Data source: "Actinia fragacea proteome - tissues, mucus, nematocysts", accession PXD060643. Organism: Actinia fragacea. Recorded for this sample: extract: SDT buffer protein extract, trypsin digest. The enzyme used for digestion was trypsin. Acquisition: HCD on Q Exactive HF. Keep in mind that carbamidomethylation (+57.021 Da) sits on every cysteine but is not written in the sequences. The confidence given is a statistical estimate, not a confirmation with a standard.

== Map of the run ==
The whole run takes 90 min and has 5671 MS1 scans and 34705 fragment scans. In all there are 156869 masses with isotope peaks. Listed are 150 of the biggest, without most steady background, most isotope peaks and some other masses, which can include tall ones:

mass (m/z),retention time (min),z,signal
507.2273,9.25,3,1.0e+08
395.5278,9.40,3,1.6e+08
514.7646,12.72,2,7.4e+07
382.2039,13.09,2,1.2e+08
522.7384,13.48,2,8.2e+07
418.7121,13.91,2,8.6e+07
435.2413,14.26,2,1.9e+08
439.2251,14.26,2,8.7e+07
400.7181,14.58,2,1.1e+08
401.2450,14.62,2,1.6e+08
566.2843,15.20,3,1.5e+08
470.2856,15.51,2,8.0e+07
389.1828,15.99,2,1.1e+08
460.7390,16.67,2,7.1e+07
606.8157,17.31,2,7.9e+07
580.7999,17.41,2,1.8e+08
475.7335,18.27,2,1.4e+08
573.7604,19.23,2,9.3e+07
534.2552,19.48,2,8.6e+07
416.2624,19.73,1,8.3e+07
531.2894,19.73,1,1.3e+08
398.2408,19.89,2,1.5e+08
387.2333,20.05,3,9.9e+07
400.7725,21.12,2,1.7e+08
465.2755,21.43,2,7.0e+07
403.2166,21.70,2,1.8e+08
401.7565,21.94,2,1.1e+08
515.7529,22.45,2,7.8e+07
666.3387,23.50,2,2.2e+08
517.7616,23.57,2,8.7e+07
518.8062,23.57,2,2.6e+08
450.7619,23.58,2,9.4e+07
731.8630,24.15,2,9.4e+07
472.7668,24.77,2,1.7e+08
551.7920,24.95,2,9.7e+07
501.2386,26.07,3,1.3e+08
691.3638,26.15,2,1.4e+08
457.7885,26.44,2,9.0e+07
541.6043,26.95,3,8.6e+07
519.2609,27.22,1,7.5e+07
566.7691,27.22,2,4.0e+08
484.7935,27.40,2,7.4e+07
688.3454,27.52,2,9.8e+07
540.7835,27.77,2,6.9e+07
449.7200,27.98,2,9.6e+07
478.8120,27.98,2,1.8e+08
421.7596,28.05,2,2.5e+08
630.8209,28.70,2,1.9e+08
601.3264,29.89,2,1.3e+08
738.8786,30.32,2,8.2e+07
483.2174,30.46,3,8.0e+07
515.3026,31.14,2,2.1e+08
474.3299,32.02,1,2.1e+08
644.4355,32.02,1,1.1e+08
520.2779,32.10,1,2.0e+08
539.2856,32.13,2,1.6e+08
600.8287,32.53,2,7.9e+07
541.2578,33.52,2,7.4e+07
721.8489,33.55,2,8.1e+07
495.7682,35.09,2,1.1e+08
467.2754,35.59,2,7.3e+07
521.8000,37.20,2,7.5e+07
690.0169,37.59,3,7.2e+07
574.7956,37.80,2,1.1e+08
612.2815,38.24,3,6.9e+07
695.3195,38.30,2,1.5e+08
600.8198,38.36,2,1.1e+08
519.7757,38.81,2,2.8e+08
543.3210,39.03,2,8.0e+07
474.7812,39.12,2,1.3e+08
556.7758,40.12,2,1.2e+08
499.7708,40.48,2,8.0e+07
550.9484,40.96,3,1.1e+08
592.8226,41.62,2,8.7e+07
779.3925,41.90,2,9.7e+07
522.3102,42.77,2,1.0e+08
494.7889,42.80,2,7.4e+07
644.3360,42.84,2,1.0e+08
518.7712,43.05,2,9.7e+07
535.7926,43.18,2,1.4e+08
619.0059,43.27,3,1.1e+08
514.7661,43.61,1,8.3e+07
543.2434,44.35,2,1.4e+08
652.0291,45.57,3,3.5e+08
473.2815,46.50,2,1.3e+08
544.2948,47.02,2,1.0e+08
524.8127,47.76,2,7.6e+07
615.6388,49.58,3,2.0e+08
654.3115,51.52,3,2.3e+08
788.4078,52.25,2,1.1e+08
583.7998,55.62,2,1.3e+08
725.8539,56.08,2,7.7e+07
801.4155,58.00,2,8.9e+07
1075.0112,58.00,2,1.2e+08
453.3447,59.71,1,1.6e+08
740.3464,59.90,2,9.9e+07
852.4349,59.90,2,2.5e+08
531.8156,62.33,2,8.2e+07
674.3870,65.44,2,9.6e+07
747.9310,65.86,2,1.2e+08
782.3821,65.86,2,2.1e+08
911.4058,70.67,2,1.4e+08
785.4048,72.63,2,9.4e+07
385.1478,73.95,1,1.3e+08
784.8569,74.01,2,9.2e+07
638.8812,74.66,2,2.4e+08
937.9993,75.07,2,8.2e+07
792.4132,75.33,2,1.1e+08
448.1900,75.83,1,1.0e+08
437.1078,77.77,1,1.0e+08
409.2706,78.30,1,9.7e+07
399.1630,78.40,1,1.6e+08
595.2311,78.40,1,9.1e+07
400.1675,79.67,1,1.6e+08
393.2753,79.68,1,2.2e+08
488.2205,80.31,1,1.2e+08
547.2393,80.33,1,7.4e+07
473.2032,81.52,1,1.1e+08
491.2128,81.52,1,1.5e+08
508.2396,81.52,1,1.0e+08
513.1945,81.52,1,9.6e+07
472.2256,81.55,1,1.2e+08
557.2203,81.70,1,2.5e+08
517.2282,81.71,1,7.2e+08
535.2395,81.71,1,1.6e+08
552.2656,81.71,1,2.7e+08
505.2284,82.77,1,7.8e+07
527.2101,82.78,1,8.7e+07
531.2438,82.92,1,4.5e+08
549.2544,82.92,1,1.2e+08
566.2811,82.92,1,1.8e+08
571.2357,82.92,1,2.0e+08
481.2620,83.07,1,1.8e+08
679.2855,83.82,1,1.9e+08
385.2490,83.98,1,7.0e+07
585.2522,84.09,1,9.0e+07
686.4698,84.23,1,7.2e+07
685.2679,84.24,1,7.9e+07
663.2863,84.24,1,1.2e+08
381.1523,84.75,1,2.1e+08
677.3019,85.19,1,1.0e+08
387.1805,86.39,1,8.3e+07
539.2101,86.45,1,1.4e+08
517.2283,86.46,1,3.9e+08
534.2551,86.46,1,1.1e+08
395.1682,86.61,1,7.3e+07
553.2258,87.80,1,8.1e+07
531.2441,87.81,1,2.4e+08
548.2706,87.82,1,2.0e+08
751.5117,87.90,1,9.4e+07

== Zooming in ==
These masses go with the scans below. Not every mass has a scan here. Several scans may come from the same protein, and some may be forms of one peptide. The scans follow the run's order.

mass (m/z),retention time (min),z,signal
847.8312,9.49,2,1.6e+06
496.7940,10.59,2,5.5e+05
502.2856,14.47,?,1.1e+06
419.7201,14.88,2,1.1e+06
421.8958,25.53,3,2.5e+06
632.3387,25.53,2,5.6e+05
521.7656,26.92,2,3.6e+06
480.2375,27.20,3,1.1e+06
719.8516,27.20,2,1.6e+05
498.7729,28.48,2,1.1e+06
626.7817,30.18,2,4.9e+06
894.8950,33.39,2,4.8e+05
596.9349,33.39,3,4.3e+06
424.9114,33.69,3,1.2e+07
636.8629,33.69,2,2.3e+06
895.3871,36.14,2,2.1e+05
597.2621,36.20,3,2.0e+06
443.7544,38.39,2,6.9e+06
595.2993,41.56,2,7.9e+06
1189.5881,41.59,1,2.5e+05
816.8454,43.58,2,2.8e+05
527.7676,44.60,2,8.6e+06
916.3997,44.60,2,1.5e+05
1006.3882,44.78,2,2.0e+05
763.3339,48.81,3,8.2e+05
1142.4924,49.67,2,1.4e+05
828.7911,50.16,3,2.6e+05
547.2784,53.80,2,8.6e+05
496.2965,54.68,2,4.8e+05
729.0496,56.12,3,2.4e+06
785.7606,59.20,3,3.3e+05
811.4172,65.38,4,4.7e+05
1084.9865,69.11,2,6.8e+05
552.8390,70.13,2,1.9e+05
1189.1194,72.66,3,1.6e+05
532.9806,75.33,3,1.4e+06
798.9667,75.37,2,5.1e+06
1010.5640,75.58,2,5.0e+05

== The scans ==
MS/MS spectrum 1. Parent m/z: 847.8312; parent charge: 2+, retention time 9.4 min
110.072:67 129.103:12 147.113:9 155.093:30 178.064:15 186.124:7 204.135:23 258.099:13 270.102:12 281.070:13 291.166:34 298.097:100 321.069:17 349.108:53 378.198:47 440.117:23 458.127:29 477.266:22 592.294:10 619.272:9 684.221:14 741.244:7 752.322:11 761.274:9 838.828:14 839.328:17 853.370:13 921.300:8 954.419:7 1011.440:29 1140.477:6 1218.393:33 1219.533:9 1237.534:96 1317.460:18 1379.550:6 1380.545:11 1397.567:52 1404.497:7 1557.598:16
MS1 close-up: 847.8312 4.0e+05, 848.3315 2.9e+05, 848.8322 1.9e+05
Potential peptides: unassigned

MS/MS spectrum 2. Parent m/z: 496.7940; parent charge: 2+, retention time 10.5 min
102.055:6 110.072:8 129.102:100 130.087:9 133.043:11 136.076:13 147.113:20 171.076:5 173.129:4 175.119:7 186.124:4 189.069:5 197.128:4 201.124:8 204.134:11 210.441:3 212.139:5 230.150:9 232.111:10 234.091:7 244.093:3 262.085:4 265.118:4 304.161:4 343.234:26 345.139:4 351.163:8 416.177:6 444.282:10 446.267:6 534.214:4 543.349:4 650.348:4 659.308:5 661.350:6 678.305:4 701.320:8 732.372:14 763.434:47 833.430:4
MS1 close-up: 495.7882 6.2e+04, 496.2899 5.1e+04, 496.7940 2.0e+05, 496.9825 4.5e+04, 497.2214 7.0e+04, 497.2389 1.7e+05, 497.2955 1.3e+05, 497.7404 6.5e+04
Potential peptides:
#1 TKGYVTPVK: 0.99
Peak labels: y(1)-H2O at 129.102; y(1)-NH3 at 130.087; immonium Y at 136.076; y(1) at 147.113; b(2)-H2O at 212.139; b(2) at 230.150; y(3) at 343.234; y(4) at 444.282; y(8)++ at 446.267; y(5) at 543.349; b(6) at 650.348; y(7) at 763.434

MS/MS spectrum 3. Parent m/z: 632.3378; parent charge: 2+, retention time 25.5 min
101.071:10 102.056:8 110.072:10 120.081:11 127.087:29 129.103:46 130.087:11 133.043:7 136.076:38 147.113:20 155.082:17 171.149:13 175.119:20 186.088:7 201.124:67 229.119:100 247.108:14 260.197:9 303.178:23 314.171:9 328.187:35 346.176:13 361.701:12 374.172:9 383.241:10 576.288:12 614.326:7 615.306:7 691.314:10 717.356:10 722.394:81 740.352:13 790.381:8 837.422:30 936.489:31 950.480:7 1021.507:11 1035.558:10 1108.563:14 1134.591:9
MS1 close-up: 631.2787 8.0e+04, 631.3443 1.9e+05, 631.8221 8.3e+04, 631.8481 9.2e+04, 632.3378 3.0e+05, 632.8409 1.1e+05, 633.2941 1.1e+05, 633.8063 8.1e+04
Potential peptides:
#1 DLVVDPNQHVK: 0.99
Peak labels: immonium Q at 101.071; immonium H at 110.072; y(1)-H2O at 129.103; y(1)-NH3 at 130.087; y(1) at 147.113; a(2) at 201.124; b(2) at 229.119; internal VVD at 314.171; b(3) at 328.187; y(6)++ at 361.701; y(3) at 383.241; internal PNQHV at 576.288; y(6) at 722.394; y(7) at 837.422; y(8) at 936.489; y(9) at 1035.558

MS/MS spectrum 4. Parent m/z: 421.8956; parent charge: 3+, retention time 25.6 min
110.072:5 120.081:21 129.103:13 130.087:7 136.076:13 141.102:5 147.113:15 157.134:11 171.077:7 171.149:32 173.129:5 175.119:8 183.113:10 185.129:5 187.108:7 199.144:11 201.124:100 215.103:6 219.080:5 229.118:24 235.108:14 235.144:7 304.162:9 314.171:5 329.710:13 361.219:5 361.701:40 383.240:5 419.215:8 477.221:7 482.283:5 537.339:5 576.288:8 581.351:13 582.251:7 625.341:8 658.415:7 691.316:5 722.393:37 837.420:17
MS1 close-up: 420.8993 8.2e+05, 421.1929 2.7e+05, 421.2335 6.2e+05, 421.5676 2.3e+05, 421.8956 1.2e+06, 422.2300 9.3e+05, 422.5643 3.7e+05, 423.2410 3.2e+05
Same neutral mass as scan 3, in a different charge state and at about the same time. Recurring here: that scan's b(2), y(1), y(3), y(6), y(6)++ and y(7).
Potential peptides:
#1 DLVVDPNQHVK: 0.99
Peak labels: immonium H at 110.072; y(1)-H2O at 129.103; y(1)-NH3 at 130.087; y(1) at 147.113; internal VV-CO at 171.149; internal VD-CO at 187.108; internal VV at 199.144; a(2) at 201.124; internal VD at 215.103; b(2) at 229.118; internal VVD at 314.171; y(6)++ at 361.701; y(3) at 383.240; y(7)++ at 419.215; internal PNQH at 477.221; internal PNQHV at 576.288; y(5) at 625.341; y(6) at 722.393; y(7) at 837.420

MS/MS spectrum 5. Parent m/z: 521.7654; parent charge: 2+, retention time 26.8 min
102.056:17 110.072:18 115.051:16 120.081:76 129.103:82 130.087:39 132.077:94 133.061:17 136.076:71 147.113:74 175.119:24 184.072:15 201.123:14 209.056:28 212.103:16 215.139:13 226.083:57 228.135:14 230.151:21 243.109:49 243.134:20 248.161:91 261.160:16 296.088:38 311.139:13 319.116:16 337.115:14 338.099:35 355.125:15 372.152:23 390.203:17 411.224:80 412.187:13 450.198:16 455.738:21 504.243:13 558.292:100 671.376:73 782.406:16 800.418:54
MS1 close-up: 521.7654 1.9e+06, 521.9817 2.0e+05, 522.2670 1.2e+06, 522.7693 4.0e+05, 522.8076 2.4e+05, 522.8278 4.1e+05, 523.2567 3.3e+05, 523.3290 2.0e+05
Potential peptides:
#1 NQEIFYTK: 0.99
Peak labels: immonium E at 102.056; immonium F at 120.081; y(1)-H2O at 129.103; y(1)-NH3 at 130.087; immonium Y at 136.076; y(1) at 147.113; internal EI-CO at 215.139; b(2)-NH3 at 226.083; y(2)-H2O at 230.151; b(2) at 243.109; internal EI at 243.134; y(2) at 248.161; internal IF at 261.160; internal FY at 311.139; b(3)-NH3 at 355.125; b(3) at 372.152; internal EIF at 390.203; y(3) at 411.224; internal FYT at 412.187; y(7)-H2O++ at 455.738; y(4) at 558.292; y(5) at 671.376; y(6)-H2O at 782.406; y(6) at 800.418

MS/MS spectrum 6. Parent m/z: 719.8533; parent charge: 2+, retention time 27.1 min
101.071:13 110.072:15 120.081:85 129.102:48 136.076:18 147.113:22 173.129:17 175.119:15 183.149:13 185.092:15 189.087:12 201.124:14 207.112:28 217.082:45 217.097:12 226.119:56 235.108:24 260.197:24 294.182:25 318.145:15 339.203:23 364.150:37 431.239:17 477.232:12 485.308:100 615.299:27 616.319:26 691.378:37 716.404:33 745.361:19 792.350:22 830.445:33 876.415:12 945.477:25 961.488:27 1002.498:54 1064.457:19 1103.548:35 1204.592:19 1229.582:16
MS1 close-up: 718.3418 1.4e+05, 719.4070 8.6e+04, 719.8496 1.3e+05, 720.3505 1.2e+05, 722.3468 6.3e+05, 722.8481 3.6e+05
Potential peptides:
#1 FSTTGSLEGQHFK: 0.99
Peak labels: immonium Q at 101.071; immonium H at 110.072; immonium F at 120.081; y(1)-H2O at 129.102; y(1) at 147.113; a(2) at 207.112; b(2)-H2O at 217.097; b(2) at 235.108; y(2) at 294.182; b(3)-H2O at 318.145; y(3) at 431.239; y(5) at 616.319; y(6) at 745.361; y(8) at 945.477; y(9) at 1002.498; y(10) at 1103.548; y(11) at 1204.592

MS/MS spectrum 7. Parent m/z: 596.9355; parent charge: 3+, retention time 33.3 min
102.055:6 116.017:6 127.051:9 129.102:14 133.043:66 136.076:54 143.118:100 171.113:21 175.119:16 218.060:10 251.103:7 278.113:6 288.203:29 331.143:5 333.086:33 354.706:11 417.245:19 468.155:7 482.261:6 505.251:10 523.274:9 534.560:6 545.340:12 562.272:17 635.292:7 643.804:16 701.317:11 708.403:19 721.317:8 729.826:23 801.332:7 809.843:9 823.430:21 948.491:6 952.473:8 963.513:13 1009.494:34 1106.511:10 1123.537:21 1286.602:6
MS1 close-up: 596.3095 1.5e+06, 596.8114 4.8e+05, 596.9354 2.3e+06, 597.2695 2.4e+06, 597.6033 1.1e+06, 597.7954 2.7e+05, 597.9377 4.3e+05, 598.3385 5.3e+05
Potential peptides:
#1 GLCGDYNGEDYKELR: 0.99
Peak labels: immonium E at 102.055; immonium C(cam) at 133.043; immonium Y at 136.076; a(2) at 143.118; b(2) at 171.113; y(1) at 175.119; internal CG at 218.060; internal YN at 278.113; y(2) at 288.203; b(3) at 331.143; internal CGD at 333.086; y(5)++ at 354.706; y(3) at 417.245; y(8)++ at 505.251; y(4) at 545.340; y(9)++ at 562.272; y(10)-NH3++ at 635.292; y(10)++ at 643.804; y(11)++ at 701.317; y(5) at 708.403; y(12)-NH3++ at 721.317; y(12)++ at 729.826; y(13)-NH3++ at 801.332; y(13)++ at 809.843; y(6) at 823.430; y(7) at 952.473; y(8) at 1009.494; y(9)-NH3 at 1106.511; y(9) at 1123.537; y(10) at 1286.602

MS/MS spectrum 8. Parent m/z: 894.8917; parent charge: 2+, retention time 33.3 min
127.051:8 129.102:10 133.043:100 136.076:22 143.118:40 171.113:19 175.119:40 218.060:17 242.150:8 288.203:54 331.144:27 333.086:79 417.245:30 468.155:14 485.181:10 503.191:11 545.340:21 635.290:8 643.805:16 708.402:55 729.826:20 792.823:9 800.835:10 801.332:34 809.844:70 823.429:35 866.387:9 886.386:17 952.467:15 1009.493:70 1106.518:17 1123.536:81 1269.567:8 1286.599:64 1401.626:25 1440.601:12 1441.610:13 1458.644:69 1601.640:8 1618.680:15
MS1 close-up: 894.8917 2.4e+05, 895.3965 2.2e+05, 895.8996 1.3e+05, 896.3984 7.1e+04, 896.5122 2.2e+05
The same neutral mass as scan 7, in a different charge state and at about the same time. The peaks in common include that scan's y(6), y(7), y(8), y(9), y(10), y(10)++, y(12)++ and y(13)++.
Potential peptides:
#1 GLCGDYNGEDYKELR: 0.90
Peak labels: immonium C(cam) at 133.043; immonium Y at 136.076; a(2) at 143.118; b(2) at 171.113; y(1) at 175.119; internal CG at 218.060; y(2) at 288.203; b(3) at 331.144; internal CGD at 333.086; y(3) at 417.245; b(5)-H2O at 485.181; b(5) at 503.191; y(4) at 545.340; y(10)-NH3++ at 635.290; y(10)++ at 643.805; y(5) at 708.402; y(12)++ at 729.826; y(13)-H2O++ at 800.835; y(13)-NH3++ at 801.332; y(13)++ at 809.844; y(6) at 823.429; y(14)++ at 866.387; parent-NH3++ at 886.386; y(7) at 952.467; y(8) at 1009.493; y(9)-NH3 at 1106.518; y(9) at 1123.536; y(10)-NH3 at 1269.567; y(10) at 1286.599; y(11) at 1401.626; y(12)-NH3 at 1441.610; y(12) at 1458.644; y(13)-NH3 at 1601.640; y(13) at 1618.680

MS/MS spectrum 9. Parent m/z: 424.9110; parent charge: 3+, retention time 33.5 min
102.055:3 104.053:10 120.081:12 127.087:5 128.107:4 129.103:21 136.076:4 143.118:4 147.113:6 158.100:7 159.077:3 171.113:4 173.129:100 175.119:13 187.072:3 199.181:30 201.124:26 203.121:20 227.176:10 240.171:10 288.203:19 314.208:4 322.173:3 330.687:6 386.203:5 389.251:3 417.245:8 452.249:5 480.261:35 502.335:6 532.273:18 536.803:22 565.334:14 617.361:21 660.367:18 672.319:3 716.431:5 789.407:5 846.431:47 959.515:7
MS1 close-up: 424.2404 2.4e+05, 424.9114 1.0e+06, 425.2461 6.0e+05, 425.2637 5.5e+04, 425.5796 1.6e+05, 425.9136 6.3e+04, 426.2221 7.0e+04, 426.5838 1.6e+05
Potential peptides:
#1 SLLLGEKDEIR: 0.99
Peak labels: immonium E at 102.055; internal LG-CO at 143.118; internal GE-CO at 159.077; internal LG at 171.113; a(2) at 173.129; y(1) at 175.119; internal GE at 187.072; internal LL-CO at 199.181; b(2) at 201.124; internal LL at 227.176; y(2) at 288.203; b(3) at 314.208; y(5)-NH3++ at 322.173; y(5)++ at 330.687; y(6)-H2O++ at 386.203; y(3) at 417.245; y(8)++ at 480.261; y(4) at 532.273; y(9)++ at 536.803; y(5) at 660.367; y(6) at 789.407; y(7) at 846.431; y(8) at 959.515

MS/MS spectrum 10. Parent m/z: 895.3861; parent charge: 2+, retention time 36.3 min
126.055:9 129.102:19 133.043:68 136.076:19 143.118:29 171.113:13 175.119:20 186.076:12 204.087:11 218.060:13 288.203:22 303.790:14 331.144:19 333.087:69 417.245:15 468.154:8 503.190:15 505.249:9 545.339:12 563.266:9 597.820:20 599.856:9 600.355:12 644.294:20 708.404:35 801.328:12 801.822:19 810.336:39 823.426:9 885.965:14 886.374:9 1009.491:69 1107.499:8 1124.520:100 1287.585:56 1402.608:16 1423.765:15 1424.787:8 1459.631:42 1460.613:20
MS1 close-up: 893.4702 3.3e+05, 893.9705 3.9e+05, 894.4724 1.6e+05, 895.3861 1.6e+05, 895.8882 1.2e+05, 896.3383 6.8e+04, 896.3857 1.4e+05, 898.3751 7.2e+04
Relative to scan 7, the neutral mass is about 0.97 Da heavier. Shared peaks include scan 7's y(1), y(2), y(3), y(4), y(5), y(6), y(8) and y(8)++. Moved by the same mass, divided by the ion's charge: that scan's y(9) to 1124.520, y(10) to 1287.585, y(10)++ to 644.294, y(13)++ to 810.336.
Potential peptides:
#1 GLCGDYN(deam)GEDYKELR: 0.99
Peak labels: immonium C(cam) at 133.043; immonium Y at 136.076; a(2) at 143.118; b(2) at 171.113; y(1) at 175.119; internal CG at 218.060; y(2) at 288.203; b(3) at 331.144; internal CGD at 333.087; y(3) at 417.245; b(5) at 503.190; y(8)++ at 505.249; y(4) at 545.339; y(10)++ at 644.294; y(5) at 708.404; y(13)-H2O++ at 801.328; y(13)-NH3++ at 801.822; y(13)++ at 810.336; y(6) at 823.426; parent-H2O++ at 886.374; y(8) at 1009.491; y(9)-NH3 at 1107.499; y(9) at 1124.520; y(10) at 1287.585; y(11) at 1402.608; y(12) at 1459.631

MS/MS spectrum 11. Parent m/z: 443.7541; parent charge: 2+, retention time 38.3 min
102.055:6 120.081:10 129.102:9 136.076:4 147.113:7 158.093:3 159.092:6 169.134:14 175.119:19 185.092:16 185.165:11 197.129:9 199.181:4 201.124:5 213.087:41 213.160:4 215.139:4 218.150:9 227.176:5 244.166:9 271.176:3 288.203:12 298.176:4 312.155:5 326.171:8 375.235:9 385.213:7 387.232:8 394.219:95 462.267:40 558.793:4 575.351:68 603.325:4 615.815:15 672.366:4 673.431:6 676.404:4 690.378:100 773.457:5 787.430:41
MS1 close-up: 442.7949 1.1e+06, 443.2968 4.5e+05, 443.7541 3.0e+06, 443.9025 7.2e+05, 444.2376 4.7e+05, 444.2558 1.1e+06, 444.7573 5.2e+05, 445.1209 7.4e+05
Potential peptides:
#1 VPDLSSLR: 0.99
Peak labels: y(1)-NH3 at 158.093; a(2) at 169.134; y(1) at 175.119; internal PD-CO at 185.092; b(2) at 197.129; internal LS at 201.124; internal PD at 213.087; y(2)-NH3 at 271.176; y(2) at 288.203; b(3) at 312.155; internal PDL at 326.171; y(3) at 375.235; y(7)-H2O++ at 385.213; y(7)++ at 394.219; y(4) at 462.267; y(5) at 575.351; y(6)-H2O at 672.366; y(6) at 690.378; y(7) at 787.430

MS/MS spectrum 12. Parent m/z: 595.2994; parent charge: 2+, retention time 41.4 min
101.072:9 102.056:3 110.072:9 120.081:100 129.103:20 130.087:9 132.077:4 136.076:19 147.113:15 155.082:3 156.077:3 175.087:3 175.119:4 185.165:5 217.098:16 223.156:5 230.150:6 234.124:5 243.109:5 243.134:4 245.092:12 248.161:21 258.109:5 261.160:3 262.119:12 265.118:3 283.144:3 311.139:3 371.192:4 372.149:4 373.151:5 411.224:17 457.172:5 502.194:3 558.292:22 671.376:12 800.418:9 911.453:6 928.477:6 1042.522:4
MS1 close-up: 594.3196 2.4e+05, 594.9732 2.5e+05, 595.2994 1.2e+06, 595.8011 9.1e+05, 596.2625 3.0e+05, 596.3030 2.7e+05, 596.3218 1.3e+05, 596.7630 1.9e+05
Against scan 5, the neutral mass is about 147.07 Da heavier. Shared peaks include that scan's y(1), y(2), y(3), y(4), y(5) and y(6).
Potential peptides:
#1 FNQEIFYTK: 0.99
Peak labels: immonium Q at 101.072; immonium E at 102.056; immonium F at 120.081; y(1)-H2O at 129.103; y(1)-NH3 at 130.087; immonium Y at 136.076; y(1) at 147.113; y(2)-H2O at 230.150; a(2) at 234.124; internal NQ at 243.109; internal EI at 243.134; b(2)-NH3 at 245.092; y(2) at 248.161; internal QE at 258.109; internal IF at 261.160; b(2) at 262.119; internal YT at 265.118; internal FY-CO at 283.144; internal FY at 311.139; internal QEI at 371.192; internal NQE at 372.149; b(3)-NH3 at 373.151; y(3) at 411.224; b(4)-NH3 at 502.194; y(4) at 558.292; y(5) at 671.376; y(6) at 800.418; y(7)-NH3 at 911.453; y(7) at 928.477; y(8) at 1042.522

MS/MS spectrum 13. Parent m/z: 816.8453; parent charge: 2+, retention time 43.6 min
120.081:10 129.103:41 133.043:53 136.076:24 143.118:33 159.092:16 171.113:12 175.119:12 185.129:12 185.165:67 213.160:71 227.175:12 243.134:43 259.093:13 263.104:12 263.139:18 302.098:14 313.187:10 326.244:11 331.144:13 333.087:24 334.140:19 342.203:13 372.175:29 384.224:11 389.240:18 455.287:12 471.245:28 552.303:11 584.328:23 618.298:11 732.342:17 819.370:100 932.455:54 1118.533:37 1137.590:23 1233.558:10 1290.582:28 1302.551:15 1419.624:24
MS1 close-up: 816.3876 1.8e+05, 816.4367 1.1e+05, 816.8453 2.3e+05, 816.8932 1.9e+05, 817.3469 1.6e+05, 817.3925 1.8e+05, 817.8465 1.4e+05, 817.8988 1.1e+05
Against scan 8, this peptide measures about 156.09 Da lighter. The peaks in common include scan 8's b(2) and b(3). Shifted by that mass: that scan's y(4) to 389.240 (y(3) here), y(5) to 552.303 (y(4) here), y(12) to 1302.551 (y(11) here).
Potential peptides:
#1 GLCGDYNGEDYKEL: 0.85
Peak labels: immonium C(cam) at 133.043; immonium Y at 136.076; a(2) at 143.118; b(2) at 171.113; y(2)-H2O at 243.134; b(3) at 331.144; y(3) at 389.240; y(4) at 552.303; y(11) at 1302.551

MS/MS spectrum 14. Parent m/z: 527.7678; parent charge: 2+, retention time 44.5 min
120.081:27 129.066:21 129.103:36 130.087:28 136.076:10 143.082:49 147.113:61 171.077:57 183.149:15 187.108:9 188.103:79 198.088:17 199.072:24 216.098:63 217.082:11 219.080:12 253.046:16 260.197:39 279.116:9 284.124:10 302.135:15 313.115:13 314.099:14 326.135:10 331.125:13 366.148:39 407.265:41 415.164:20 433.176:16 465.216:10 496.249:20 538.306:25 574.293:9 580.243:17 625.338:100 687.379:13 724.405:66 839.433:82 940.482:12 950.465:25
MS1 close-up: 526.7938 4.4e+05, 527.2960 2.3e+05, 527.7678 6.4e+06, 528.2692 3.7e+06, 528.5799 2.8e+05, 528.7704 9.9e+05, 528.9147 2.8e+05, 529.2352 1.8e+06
Potential peptides:
#1 NTDVSMFIK: 0.99
Peak labels: immonium F at 120.081; y(1)-H2O at 129.103; y(1)-NH3 at 130.087; y(1) at 147.113; internal VS at 187.108; a(2) at 188.103; b(2)-H2O at 198.088; b(2)-NH3 at 199.072; b(2) at 216.098; internal TD at 217.082; internal SM at 219.080; y(2) at 260.197; internal MF at 279.116; internal DVS-H2O at 284.124; internal DVS at 302.135; b(3)-H2O at 313.115; b(3)-NH3 at 314.099; b(3) at 331.125; internal SMF at 366.148; y(3) at 407.265; internal DVSM at 433.176; internal VSMF at 465.216; y(4) at 538.306; y(5) at 625.338; y(6) at 724.405; y(7) at 839.433; y(8) at 940.482

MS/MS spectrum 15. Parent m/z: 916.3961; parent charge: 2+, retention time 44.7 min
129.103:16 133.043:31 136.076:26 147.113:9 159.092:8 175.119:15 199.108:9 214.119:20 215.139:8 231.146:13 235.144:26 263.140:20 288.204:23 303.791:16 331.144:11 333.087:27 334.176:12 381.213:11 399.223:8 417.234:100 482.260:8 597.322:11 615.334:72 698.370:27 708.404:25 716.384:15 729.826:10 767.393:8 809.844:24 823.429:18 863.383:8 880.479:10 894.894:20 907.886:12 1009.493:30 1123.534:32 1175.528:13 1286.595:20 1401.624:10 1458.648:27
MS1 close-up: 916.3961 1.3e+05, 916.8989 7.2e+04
Compared with scan 7, this peptide measures about 42.99 Da heavier. The peaks in common include scan 7's y(2), y(5), y(6), y(8), y(9), y(10), y(12)++ and y(13)++.
Potential peptides:
#1 (carb)-GLCGDYNGEDYKELR: 0.80
Peak labels: immonium C(cam) at 133.043; immonium Y at 136.076; y(1) at 175.119; b(2) at 214.119; y(2) at 288.204; internal LCG at 331.144; internal CGD at 333.087; y(5) at 708.404; y(12)++ at 729.826; y(13)++ at 809.844; y(6) at 823.429; parent-NH3++ at 907.886; y(8) at 1009.493; y(9) at 1123.534; y(10) at 1286.595; y(11) at 1401.624; y(12) at 1458.648

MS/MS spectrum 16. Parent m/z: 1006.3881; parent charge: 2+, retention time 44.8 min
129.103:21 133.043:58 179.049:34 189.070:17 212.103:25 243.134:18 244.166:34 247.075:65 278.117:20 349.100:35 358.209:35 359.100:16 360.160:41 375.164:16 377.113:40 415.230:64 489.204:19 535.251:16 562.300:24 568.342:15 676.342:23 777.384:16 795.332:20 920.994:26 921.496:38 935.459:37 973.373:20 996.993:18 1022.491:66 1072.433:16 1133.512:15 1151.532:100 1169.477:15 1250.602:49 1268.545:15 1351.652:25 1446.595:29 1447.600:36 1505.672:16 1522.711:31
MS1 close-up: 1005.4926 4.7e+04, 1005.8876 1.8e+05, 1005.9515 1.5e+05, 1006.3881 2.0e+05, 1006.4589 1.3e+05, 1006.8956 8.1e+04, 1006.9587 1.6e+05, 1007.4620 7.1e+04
Potential peptides: no reliable match

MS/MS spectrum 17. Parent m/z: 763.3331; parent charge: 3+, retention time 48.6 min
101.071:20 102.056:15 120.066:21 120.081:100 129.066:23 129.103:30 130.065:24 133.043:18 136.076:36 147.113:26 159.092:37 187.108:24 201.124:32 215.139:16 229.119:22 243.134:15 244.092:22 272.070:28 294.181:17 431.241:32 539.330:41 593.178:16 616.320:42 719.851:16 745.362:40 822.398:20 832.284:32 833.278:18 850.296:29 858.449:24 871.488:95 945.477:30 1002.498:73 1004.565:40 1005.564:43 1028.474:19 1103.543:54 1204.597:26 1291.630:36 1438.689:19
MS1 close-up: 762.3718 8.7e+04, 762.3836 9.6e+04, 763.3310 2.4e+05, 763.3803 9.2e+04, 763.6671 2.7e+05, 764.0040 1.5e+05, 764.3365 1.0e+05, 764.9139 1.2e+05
Relative to scan 6, the neutral mass is about 849.29 Da heavier. The peaks in common include that scan's y(2), y(3), y(5), y(6), y(8), y(9), y(10) and y(11).
Potential peptides:
#1 QCGSCWAFSTTGSLEGQHFK: 0.99
Peak labels: a(1) at 101.071; immonium E at 102.056; immonium F at 120.081; y(1)-H2O at 129.103; immonium C(cam) at 133.043; y(1) at 147.113; immonium W at 159.092; internal SL at 201.124; internal LE-CO at 215.139; internal LE at 243.134; b(2)-NH3 at 272.070; y(2) at 294.181; y(3) at 431.241; b(5) at 593.178; y(5) at 616.320; y(13)++ at 719.851; y(6) at 745.362; b(7)-H2O at 832.284; b(7)-NH3 at 833.278; b(7) at 850.296; y(7) at 858.449; y(8) at 945.477; y(9) at 1002.498; y(10) at 1103.543; y(11) at 1204.597; y(12) at 1291.630; y(13) at 1438.689

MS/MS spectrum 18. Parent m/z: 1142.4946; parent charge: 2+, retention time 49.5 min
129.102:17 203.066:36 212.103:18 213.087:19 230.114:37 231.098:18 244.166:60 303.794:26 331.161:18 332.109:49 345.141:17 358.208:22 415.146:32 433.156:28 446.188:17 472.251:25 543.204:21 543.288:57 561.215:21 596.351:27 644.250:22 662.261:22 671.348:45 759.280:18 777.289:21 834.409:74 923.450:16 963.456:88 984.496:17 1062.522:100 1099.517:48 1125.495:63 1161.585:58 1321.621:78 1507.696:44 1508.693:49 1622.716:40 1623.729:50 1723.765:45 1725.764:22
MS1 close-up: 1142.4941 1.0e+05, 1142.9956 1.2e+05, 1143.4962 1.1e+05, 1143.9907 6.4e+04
Potential peptides:
#1 SDETQTDWCVVEYQANNPK: 0.99
Peak labels: y(1)-H2O at 129.102; b(2) at 203.066; internal NP at 212.103; internal ET-H2O at 213.087; internal TQ at 230.114; internal ET at 231.098; y(2) at 244.166; internal TQT at 331.161; b(3) at 332.109; internal QTD at 345.141; y(3) at 358.208; b(4)-H2O at 415.146; b(4) at 433.156; internal WCV at 446.188; y(4) at 472.251; b(5)-H2O at 543.204; y(5) at 543.288; b(5) at 561.215; b(6)-H2O at 644.250; b(6) at 662.261; y(6) at 671.348; b(7)-H2O at 759.280; b(7) at 777.289; y(7) at 834.409; y(8) at 963.456; y(9) at 1062.522; y(10) at 1161.585; y(11) at 1321.621; y(12) at 1507.696; y(12) isotope at 1508.693; y(13) at 1622.716; y(13) isotope at 1623.729; y(14) at 1723.765

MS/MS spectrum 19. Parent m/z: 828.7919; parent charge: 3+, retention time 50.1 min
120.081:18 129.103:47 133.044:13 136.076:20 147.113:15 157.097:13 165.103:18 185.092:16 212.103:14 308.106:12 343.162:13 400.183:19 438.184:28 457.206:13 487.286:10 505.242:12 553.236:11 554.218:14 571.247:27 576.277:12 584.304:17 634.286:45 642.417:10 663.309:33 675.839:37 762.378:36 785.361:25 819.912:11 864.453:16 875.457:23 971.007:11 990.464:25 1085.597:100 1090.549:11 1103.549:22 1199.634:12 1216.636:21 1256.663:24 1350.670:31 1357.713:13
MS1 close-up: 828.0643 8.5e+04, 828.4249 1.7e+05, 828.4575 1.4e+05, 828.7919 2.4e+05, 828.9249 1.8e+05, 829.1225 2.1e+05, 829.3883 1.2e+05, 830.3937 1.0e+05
Potential peptides:
#1 KTTIVVNPN(deam)LSVLINNKPCTEK as its M+1 isotope: 0.85
Peak labels: y(1)-H2O at 129.103; immonium C(cam) at 133.044; y(1) at 147.113; b(3)-H2O++ at 157.097; y(5) at 634.286; b(6) at 642.417; y(6) at 762.378; y(15)++ at 864.453; y(17)++ at 971.007; y(8) at 990.464; y(9) at 1103.549; y(10) at 1216.636

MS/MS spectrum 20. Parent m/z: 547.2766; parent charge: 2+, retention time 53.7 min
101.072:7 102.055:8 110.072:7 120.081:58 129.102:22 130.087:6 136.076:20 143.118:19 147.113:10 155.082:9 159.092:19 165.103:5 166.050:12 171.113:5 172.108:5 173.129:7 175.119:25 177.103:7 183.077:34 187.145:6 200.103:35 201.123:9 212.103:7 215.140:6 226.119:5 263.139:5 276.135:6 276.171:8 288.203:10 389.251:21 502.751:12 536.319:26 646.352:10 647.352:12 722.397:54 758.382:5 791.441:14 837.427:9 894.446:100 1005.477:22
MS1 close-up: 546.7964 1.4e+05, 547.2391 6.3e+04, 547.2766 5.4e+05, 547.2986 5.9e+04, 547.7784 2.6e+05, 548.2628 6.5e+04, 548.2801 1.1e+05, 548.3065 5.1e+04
Potential peptides:
#1 AQGDWFTLR: 0.99
Peak labels: immonium Q at 101.072; immonium F at 120.081; immonium W at 159.092; a(2) at 172.108; y(1) at 175.119; b(2)-NH3 at 183.077; internal TL-CO at 187.145; b(2) at 200.103; internal TL at 215.140; y(2) at 288.203; y(3) at 389.251; y(8)-H2O++ at 502.751; y(4) at 536.319; y(5) at 722.397; y(6) at 837.427; y(7) at 894.446; y(8)-NH3 at 1005.477

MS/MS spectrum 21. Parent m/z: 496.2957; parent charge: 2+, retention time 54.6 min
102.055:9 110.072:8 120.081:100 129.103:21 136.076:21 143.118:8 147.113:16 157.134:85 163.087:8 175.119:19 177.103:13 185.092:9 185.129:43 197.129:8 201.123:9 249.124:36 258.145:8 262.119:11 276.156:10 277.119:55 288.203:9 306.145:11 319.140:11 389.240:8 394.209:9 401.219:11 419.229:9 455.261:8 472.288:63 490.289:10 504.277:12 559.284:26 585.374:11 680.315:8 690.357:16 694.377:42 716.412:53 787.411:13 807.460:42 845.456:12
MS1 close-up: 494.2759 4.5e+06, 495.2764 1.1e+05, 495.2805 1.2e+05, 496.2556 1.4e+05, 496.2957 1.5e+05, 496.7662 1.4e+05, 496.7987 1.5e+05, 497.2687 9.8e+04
Potential peptides:
#1 ALLGFTIEK: 0.99
Peak labels: immonium E at 102.055; immonium F at 120.081; y(1)-H2O at 129.103; y(1) at 147.113; a(2) at 157.134; b(2) at 185.129; internal FT at 249.124; y(2)-H2O at 258.145; y(2) at 276.156; internal GFT at 306.145; y(3) at 389.240; internal LGFT at 419.229; y(4) at 490.289; y(6) at 694.377; y(7) at 807.460

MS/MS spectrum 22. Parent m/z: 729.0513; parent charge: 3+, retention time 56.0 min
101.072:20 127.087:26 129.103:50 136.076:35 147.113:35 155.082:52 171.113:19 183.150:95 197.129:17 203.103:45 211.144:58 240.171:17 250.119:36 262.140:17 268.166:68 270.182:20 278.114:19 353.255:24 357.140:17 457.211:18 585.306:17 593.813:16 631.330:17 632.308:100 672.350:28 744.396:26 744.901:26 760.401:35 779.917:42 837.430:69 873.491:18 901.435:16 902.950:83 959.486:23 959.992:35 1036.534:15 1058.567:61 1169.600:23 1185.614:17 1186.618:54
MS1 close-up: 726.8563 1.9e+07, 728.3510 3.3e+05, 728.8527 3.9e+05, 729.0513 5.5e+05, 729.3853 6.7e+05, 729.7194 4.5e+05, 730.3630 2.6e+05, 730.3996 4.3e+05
Potential peptides:
#1 IGPLMDASTIQGQIKPCLDK: 0.99
Peak labels: immonium Q at 101.072; internal GP-CO at 127.087; y(1)-H2O at 129.103; y(1) at 147.113; internal GP at 155.082; b(2) at 171.113; internal PL-CO at 183.150; internal PL at 211.144; a(3) at 240.171; y(2) at 262.140; b(3) at 268.166; internal PLMD at 457.211; y(10)-NH3++ at 585.306; y(10)++ at 593.813; y(5) at 632.308; y(18)+++ at 672.350; y(13)++ at 744.396; y(13)++ isotope at 744.901; y(6) at 760.401; y(14)++ at 779.917; y(15)++ at 837.430; y(7) at 873.491; y(16)++ at 902.950; y(17)++ at 959.486; y(17)++ isotope at 959.992; y(19)++ at 1036.534; y(9) at 1058.567; y(10)-NH3 at 1169.600; y(10) at 1186.618

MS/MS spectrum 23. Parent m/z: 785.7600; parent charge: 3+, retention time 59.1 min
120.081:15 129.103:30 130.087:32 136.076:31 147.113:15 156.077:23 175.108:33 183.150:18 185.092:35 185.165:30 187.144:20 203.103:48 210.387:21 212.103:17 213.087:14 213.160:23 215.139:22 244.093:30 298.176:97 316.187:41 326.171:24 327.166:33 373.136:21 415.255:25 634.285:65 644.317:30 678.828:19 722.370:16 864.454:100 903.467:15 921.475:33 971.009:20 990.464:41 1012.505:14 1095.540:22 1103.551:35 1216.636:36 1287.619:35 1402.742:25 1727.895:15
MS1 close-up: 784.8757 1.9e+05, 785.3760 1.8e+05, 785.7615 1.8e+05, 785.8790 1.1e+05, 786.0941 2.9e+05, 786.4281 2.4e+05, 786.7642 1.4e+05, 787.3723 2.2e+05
Potential peptides:
#1 TTIVVNPN(deam)LSVLINNKPCTEK: 0.95
Peak labels: y(1)-H2O at 129.103; y(1)-NH3 at 130.087; y(1) at 147.113; a(2) at 175.108; b(2)-H2O at 185.092; internal IV-CO at 185.165; internal TI-CO at 187.144; b(2) at 203.103; internal NP at 212.103; internal PN(deam) at 213.087; internal IV at 213.160; internal TI at 215.139; b(3)-H2O at 298.176; b(3) at 316.187; internal PN(deam)L at 326.171; b(4) at 415.255; y(5) at 634.285; y(15)++ at 864.454; y(16)++ at 921.475; y(17)++ at 971.009; y(8) at 990.464; y(9) at 1103.551; y(10) at 1216.636; y(12) at 1402.742; y(15) at 1727.895

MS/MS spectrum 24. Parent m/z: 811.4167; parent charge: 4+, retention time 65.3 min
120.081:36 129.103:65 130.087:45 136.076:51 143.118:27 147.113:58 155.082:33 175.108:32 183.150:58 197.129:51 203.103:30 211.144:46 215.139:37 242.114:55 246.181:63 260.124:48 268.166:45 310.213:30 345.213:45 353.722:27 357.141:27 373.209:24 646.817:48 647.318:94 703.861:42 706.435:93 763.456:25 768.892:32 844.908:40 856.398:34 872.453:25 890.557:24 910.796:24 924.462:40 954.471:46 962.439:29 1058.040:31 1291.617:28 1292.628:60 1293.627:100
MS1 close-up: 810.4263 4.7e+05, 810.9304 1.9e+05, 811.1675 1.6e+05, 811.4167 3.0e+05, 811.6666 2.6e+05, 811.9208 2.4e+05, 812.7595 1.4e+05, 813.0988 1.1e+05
Potential peptides:
#1 IGPLMDASTIQGQIKPCLDKLNADSDVDVK as its M+1 isotope: 0.80
#2 IGPLMDASTIQ(deam)GQIKPCLDKLNADSDVDVK: 0.10
The 1 Da shift has two readings: isotope or deamidation.
Peak labels, taking the likeliest candidate: y(1)-H2O at 129.103; y(1)-NH3 at 130.087; a(2) at 143.118; y(1) at 147.113; internal AST-H2O at 242.114; y(2) at 246.181; internal AST at 260.124; b(3) at 268.166; internal ASTI at 373.209; y(15)++ at 844.908; y(24)+++ at 872.453; y(25)+++ at 910.796; y(26)+++ at 954.471; y(9) at 962.439; y(19)++ at 1058.040

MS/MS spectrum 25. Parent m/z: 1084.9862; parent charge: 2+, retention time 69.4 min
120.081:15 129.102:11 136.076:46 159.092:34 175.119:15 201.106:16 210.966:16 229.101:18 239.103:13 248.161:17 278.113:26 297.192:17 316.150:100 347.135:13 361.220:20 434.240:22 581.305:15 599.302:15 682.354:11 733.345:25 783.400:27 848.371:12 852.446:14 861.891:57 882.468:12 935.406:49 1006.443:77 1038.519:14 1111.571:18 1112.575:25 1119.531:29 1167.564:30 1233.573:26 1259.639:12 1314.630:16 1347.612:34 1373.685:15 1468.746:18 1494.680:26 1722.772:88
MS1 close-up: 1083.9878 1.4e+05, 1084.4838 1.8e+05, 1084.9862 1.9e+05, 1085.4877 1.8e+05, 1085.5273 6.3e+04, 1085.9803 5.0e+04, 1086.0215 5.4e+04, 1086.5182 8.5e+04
Potential peptides:
#1 SDLMPMFNNLASDEQDSVR: 0.99
Peak labels: immonium F at 120.081; y(1) at 175.119; internal MP-CO at 201.106; internal MP at 229.101; b(3) at 316.150; y(3) at 361.220; y(6) at 733.345; y(7) at 848.371; y(15)++ at 861.891; y(8) at 935.406; y(9) at 1006.443; y(10) at 1119.531; y(11) at 1233.573; y(12) at 1347.612; y(13) at 1494.680; y(15) at 1722.772

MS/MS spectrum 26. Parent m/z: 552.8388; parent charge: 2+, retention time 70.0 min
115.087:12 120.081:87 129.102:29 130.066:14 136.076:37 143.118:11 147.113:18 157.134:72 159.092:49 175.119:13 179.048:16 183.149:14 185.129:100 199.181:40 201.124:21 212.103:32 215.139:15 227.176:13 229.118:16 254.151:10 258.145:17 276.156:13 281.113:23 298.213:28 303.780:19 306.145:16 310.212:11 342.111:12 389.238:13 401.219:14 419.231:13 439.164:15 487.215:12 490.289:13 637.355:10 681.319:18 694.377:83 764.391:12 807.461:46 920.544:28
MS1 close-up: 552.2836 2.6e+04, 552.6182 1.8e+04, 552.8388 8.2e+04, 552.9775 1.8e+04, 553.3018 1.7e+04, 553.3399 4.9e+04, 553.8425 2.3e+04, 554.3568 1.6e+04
Compared with scan 21, the neutral mass is about 113.09 Da heavier. Recurring here: that scan's y(1), y(2), y(3), y(4), y(6) and y(7). Moved by the same mass: that scan's b(2) to 298.213 (b(3) here).
Potential peptides:
#1 LALLGFTIEK: 0.99
Peak labels: immonium F at 120.081; y(1)-H2O at 129.102; y(1) at 147.113; a(2) at 157.134; b(2) at 185.129; internal LL-CO at 199.181; internal TI at 215.139; internal LL at 227.176; y(2)-H2O at 258.145; y(2) at 276.156; b(3) at 298.213; internal GFT at 306.145; y(3) at 389.238; internal LGFT at 419.231; y(4) at 490.289; y(5) at 637.355; y(6) at 694.377; y(7) at 807.461; y(8) at 920.544

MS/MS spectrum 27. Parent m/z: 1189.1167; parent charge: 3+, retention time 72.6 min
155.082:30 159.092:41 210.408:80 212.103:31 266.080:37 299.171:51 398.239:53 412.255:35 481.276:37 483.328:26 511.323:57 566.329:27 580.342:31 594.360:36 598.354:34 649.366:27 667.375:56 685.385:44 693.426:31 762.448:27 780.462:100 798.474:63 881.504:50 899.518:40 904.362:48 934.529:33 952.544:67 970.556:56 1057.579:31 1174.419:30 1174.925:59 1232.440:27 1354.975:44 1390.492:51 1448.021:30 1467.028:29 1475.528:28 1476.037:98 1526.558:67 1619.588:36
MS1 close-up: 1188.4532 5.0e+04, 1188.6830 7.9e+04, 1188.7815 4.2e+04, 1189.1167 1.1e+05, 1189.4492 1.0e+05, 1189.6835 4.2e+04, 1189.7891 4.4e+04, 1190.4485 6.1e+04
Potential peptides: unassigned

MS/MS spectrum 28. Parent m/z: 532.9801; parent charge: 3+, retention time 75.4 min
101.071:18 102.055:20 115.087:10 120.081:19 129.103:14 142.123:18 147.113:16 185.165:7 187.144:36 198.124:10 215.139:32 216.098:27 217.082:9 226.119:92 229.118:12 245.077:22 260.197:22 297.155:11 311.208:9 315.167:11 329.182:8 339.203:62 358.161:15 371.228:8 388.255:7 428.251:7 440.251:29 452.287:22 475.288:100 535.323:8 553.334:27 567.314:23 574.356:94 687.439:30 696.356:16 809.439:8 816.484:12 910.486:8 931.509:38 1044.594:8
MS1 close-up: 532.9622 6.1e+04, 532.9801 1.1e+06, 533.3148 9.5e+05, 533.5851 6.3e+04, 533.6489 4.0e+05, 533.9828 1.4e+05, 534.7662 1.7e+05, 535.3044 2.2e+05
Potential peptides:
#1 ITPQIIDELVSQIK: 0.99
Peak labels: immonium Q at 101.071; immonium E at 102.055; y(1)-H2O at 129.103; y(1) at 147.113; a(2) at 187.144; internal PQ-CO at 198.124; b(2) at 215.139; internal SQ at 216.098; internal DE-CO at 217.082; internal PQ at 226.119; internal ID at 229.118; internal DE at 245.077; y(2) at 260.197; internal VSQ-H2O at 297.155; internal VSQ at 315.167; internal SQI at 329.182; internal PQI at 339.203; internal IDE at 358.161; y(3)-NH3 at 371.228; y(3) at 388.255; internal LVSQ at 428.251; b(4) at 440.251; internal PQII at 452.287; y(4) at 475.288; b(5)-H2O at 535.323; b(5) at 553.334; internal PQIID at 567.314; y(5) at 574.356; y(6) at 687.439; internal PQIIDE at 696.356; y(7) at 816.484; b(8) at 910.486; y(8) at 931.509; y(9) at 1044.594

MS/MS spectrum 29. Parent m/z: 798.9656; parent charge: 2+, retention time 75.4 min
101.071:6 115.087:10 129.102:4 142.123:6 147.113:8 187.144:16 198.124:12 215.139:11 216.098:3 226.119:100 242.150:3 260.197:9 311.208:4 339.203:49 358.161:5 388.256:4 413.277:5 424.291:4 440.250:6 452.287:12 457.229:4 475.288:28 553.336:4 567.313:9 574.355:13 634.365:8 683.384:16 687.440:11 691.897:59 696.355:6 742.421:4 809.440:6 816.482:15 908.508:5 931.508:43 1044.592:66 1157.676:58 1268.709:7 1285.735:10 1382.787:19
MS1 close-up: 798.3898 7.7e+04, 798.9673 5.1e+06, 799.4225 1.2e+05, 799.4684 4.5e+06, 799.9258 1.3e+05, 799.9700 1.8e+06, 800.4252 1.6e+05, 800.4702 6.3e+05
The same neutral mass as scan 28, at another charge and at about the same time. The peaks in common include scan 28's y(2), y(3), y(4), y(5), y(6), y(7), y(8) and y(9).
Potential peptides:
#1 ITPQIIDELVSQIK: 0.99
Peak labels: immonium Q at 101.071; y(1)-H2O at 129.102; y(1) at 147.113; a(2) at 187.144; internal PQ-CO at 198.124; b(2) at 215.139; internal SQ at 216.098; internal PQ at 226.119; internal QI at 242.150; y(2) at 260.197; internal PQI at 339.203; internal IDE at 358.161; y(3) at 388.256; b(4) at 440.250; internal PQII at 452.287; internal DELV at 457.229; y(4) at 475.288; b(5) at 553.336; internal PQIID at 567.313; y(5) at 574.355; y(11)-H2O++ at 634.365; y(12)-NH3++ at 683.384; y(6) at 687.440; y(12)++ at 691.897; internal PQIIDE at 696.355; y(13)++ at 742.421; y(7) at 816.482; y(8) at 931.508; y(9) at 1044.592; y(10) at 1157.676; y(11)-NH3 at 1268.709; y(11) at 1285.735; y(12) at 1382.787

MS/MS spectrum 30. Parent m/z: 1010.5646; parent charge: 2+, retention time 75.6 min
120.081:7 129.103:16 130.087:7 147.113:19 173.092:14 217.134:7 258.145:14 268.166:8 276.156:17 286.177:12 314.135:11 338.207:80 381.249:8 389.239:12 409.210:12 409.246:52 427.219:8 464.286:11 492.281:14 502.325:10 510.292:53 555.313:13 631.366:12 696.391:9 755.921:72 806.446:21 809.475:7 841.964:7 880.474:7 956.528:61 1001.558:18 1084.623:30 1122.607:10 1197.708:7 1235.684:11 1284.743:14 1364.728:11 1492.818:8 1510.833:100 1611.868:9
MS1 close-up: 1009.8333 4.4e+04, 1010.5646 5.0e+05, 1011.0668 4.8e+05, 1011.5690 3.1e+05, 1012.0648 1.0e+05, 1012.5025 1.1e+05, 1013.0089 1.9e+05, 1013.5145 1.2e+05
Potential peptides:
#1 (pyro)-QILATPESIKPLDELLEK: 0.99
Peak labels: y(1)-H2O at 129.103; y(1)-NH3 at 130.087; y(1) at 147.113; internal AT at 173.092; y(2)-H2O at 258.145; internal LAT-H2O at 268.166; y(2) at 276.156; internal LAT at 286.177; internal PES at 314.135; b(3) at 338.207; a(4) at 381.249; y(3) at 389.239; b(4) at 409.246; internal PESI at 427.219; b(5)-H2O at 492.281; y(4) at 502.325; b(5) at 510.292; internal PESIK at 555.313; y(5) at 631.366; y(13)++ at 755.921; y(14)++ at 806.446; y(15)++ at 841.964; y(8) at 956.528; parent-H2O++ at 1001.558; y(9) at 1084.623; y(10) at 1197.708; y(11) at 1284.743; y(13)-H2O at 1492.818; y(13) at 1510.833

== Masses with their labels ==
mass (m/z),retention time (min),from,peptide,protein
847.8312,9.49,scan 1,unassigned,-
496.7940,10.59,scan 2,TKGYVTPVK,Cathepsin L1-like (A0A6P8I1K0)
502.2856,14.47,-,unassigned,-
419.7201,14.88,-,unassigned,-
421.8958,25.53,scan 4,DLVVDPNQHVK,Serine/threonine-protein phosphatase 2A 65 kDa regulatory subunit A alpha isoform-like (A0A6P8IC47)
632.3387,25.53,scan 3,DLVVDPNQHVK,Serine/threonine-protein phosphatase 2A 65 kDa regulatory subunit A alpha isoform-like (A0A6P8IC47)
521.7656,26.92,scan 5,NQEIFYTK,Vitellogenin-1-like isoform X1 (A0A6P8HU09)
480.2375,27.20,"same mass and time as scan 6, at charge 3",FSTTGSLEGQHFK,Cathepsin L1-like (A0A6P8I1K0)
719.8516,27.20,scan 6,FSTTGSLEGQHFK,Cathepsin L1-like (A0A6P8I1K0)
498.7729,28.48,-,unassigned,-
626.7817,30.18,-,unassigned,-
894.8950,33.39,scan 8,GLCGDYNGEDYKELR,Vitellogenin-1-like isoform X1 (A0A6P8HU09)
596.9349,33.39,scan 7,GLCGDYNGEDYKELR,Vitellogenin-1-like isoform X1 (A0A6P8HU09)
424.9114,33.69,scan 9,SLLLGEKDEIR,Vitellogenin-1-like isoform X1 (A0A6P8HU09)
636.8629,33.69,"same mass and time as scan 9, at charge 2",SLLLGEKDEIR,Vitellogenin-1-like isoform X1 (A0A6P8HU09)
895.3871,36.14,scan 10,GLCGDYN(deam)GEDYKELR,Vitellogenin-1-like isoform X1 (A0A6P8HU09)
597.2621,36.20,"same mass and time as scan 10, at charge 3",GLCGDYN(deam)GEDYKELR,Vitellogenin-1-like isoform X1 (A0A6P8HU09)
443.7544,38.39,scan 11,VPDLSSLR,Vitellogenin-1-like isoform X1 (A0A6P8HU09)
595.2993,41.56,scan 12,FNQEIFYTK,Vitellogenin-1-like isoform X1 (A0A6P8HU09)
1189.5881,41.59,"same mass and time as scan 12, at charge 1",FNQEIFYTK,Vitellogenin-1-like isoform X1 (A0A6P8HU09)
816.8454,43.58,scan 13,GLCGDYNGEDYKEL,Vitellogenin-1-like isoform X1 (A0A6P8HU09)
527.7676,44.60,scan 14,NTDVSMFIK,Vitellogenin-1-like isoform X1 (A0A6P8HU09)
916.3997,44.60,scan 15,(carb)-GLCGDYNGEDYKELR (uncertain),"Vitellogenin-1-like isoform X1 (A0A6P8HU09), if the peptide is right"
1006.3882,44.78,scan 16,unassigned,-
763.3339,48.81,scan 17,QCGSCWAFSTTGSLEGQHFK,Cathepsin L1-like (A0A6P8I1K0)
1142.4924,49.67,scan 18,SDETQTDWCVVEYQANNPK,Coactosin-like protein (A0A6P8HQV9)
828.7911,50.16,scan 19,KTTIVVNPN(deam)LSVLINNKPCTEK as its M+1 isotope,Vitellogenin-1-like isoform X1 (A0A6P8HU09)
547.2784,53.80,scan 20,AQGDWFTLR,Serine/threonine-protein phosphatase 2A 65 kDa regulatory subunit A alpha isoform-like (A0A6P8IC47)
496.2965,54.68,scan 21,ALLGFTIEK,Uncharacterized protein LOC116293405 (A0A6P8HNS4)
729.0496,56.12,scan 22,IGPLMDASTIQGQIKPCLDK,Serine/threonine-protein phosphatase 2A 65 kDa regulatory subunit A alpha isoform-like (A0A6P8IC47)
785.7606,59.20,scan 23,TTIVVNPN(deam)LSVLINNKPCTEK,Vitellogenin-1-like isoform X1 (A0A6P8HU09)
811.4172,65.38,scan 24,IGPLMDASTIQGQIKPCLDKLNADSDVDVK as its M+1 isotope (uncertain),Serine/threonine-protein phosphatase 2A 65 kDa regulatory subunit A alpha isoform-like (A0A6P8IC47)
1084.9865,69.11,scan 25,SDLMPMFNNLASDEQDSVR,Serine/threonine-protein phosphatase 2A 65 kDa regulatory subunit A alpha isoform-like (A0A6P8IC47)
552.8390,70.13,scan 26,LALLGFTIEK,Uncharacterized protein LOC116293405 (A0A6P8HNS4)
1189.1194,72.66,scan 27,unassigned,-
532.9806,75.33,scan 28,ITPQIIDELVSQIK,Vitellogenin-1-like isoform X1 (A0A6P8HU09)
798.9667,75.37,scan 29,ITPQIIDELVSQIK,Vitellogenin-1-like isoform X1 (A0A6P8HU09)
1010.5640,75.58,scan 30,(pyro)-QILATPESIKPLDELLEK,Uncharacterized protein LOC116293405 (A0A6P8HNS4)

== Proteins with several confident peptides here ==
- Scans 2, 6 and 17: 3 peptides of Cathepsin L1-like (LOC116295151, A0A6P8I1K0, Actinia tenebrosa). These scans cover residues 116-124 and 128-147 of its 324 residues.
- Scans 3, 4, 20, 22, 24 and 25: 5 peptides of Serine/threonine-protein phosphatase 2A 65 kDa regulatory subunit A alpha isoform-like (LOC116298252, A0A6P8IC47, Actinia tenebrosa). These scans cover residues 136-144, 203-221, 332-342 and 547-576 of its 586 residues.
- Scans 5, 7, 8, 9, 10, 11, 12, 13, 14, 19, 23, 28 and 29: 10 peptides of Vitellogenin-1-like isoform X1 (LOC116292966, A0A6P8HU09, Actinia tenebrosa). These scans cover residues 809-817, 819-852, 1057-1064, 1352-1373 and 1423-1437 of its 1458 residues. Scan 15 may belong here too.
- Scans 21, 26 and 30: 3 peptides of Uncharacterized protein LOC116293405 (LOC116293405, A0A6P8HNS4, Actinia tenebrosa). These scans cover residues 287-304 and 336-345 of its 468 residues.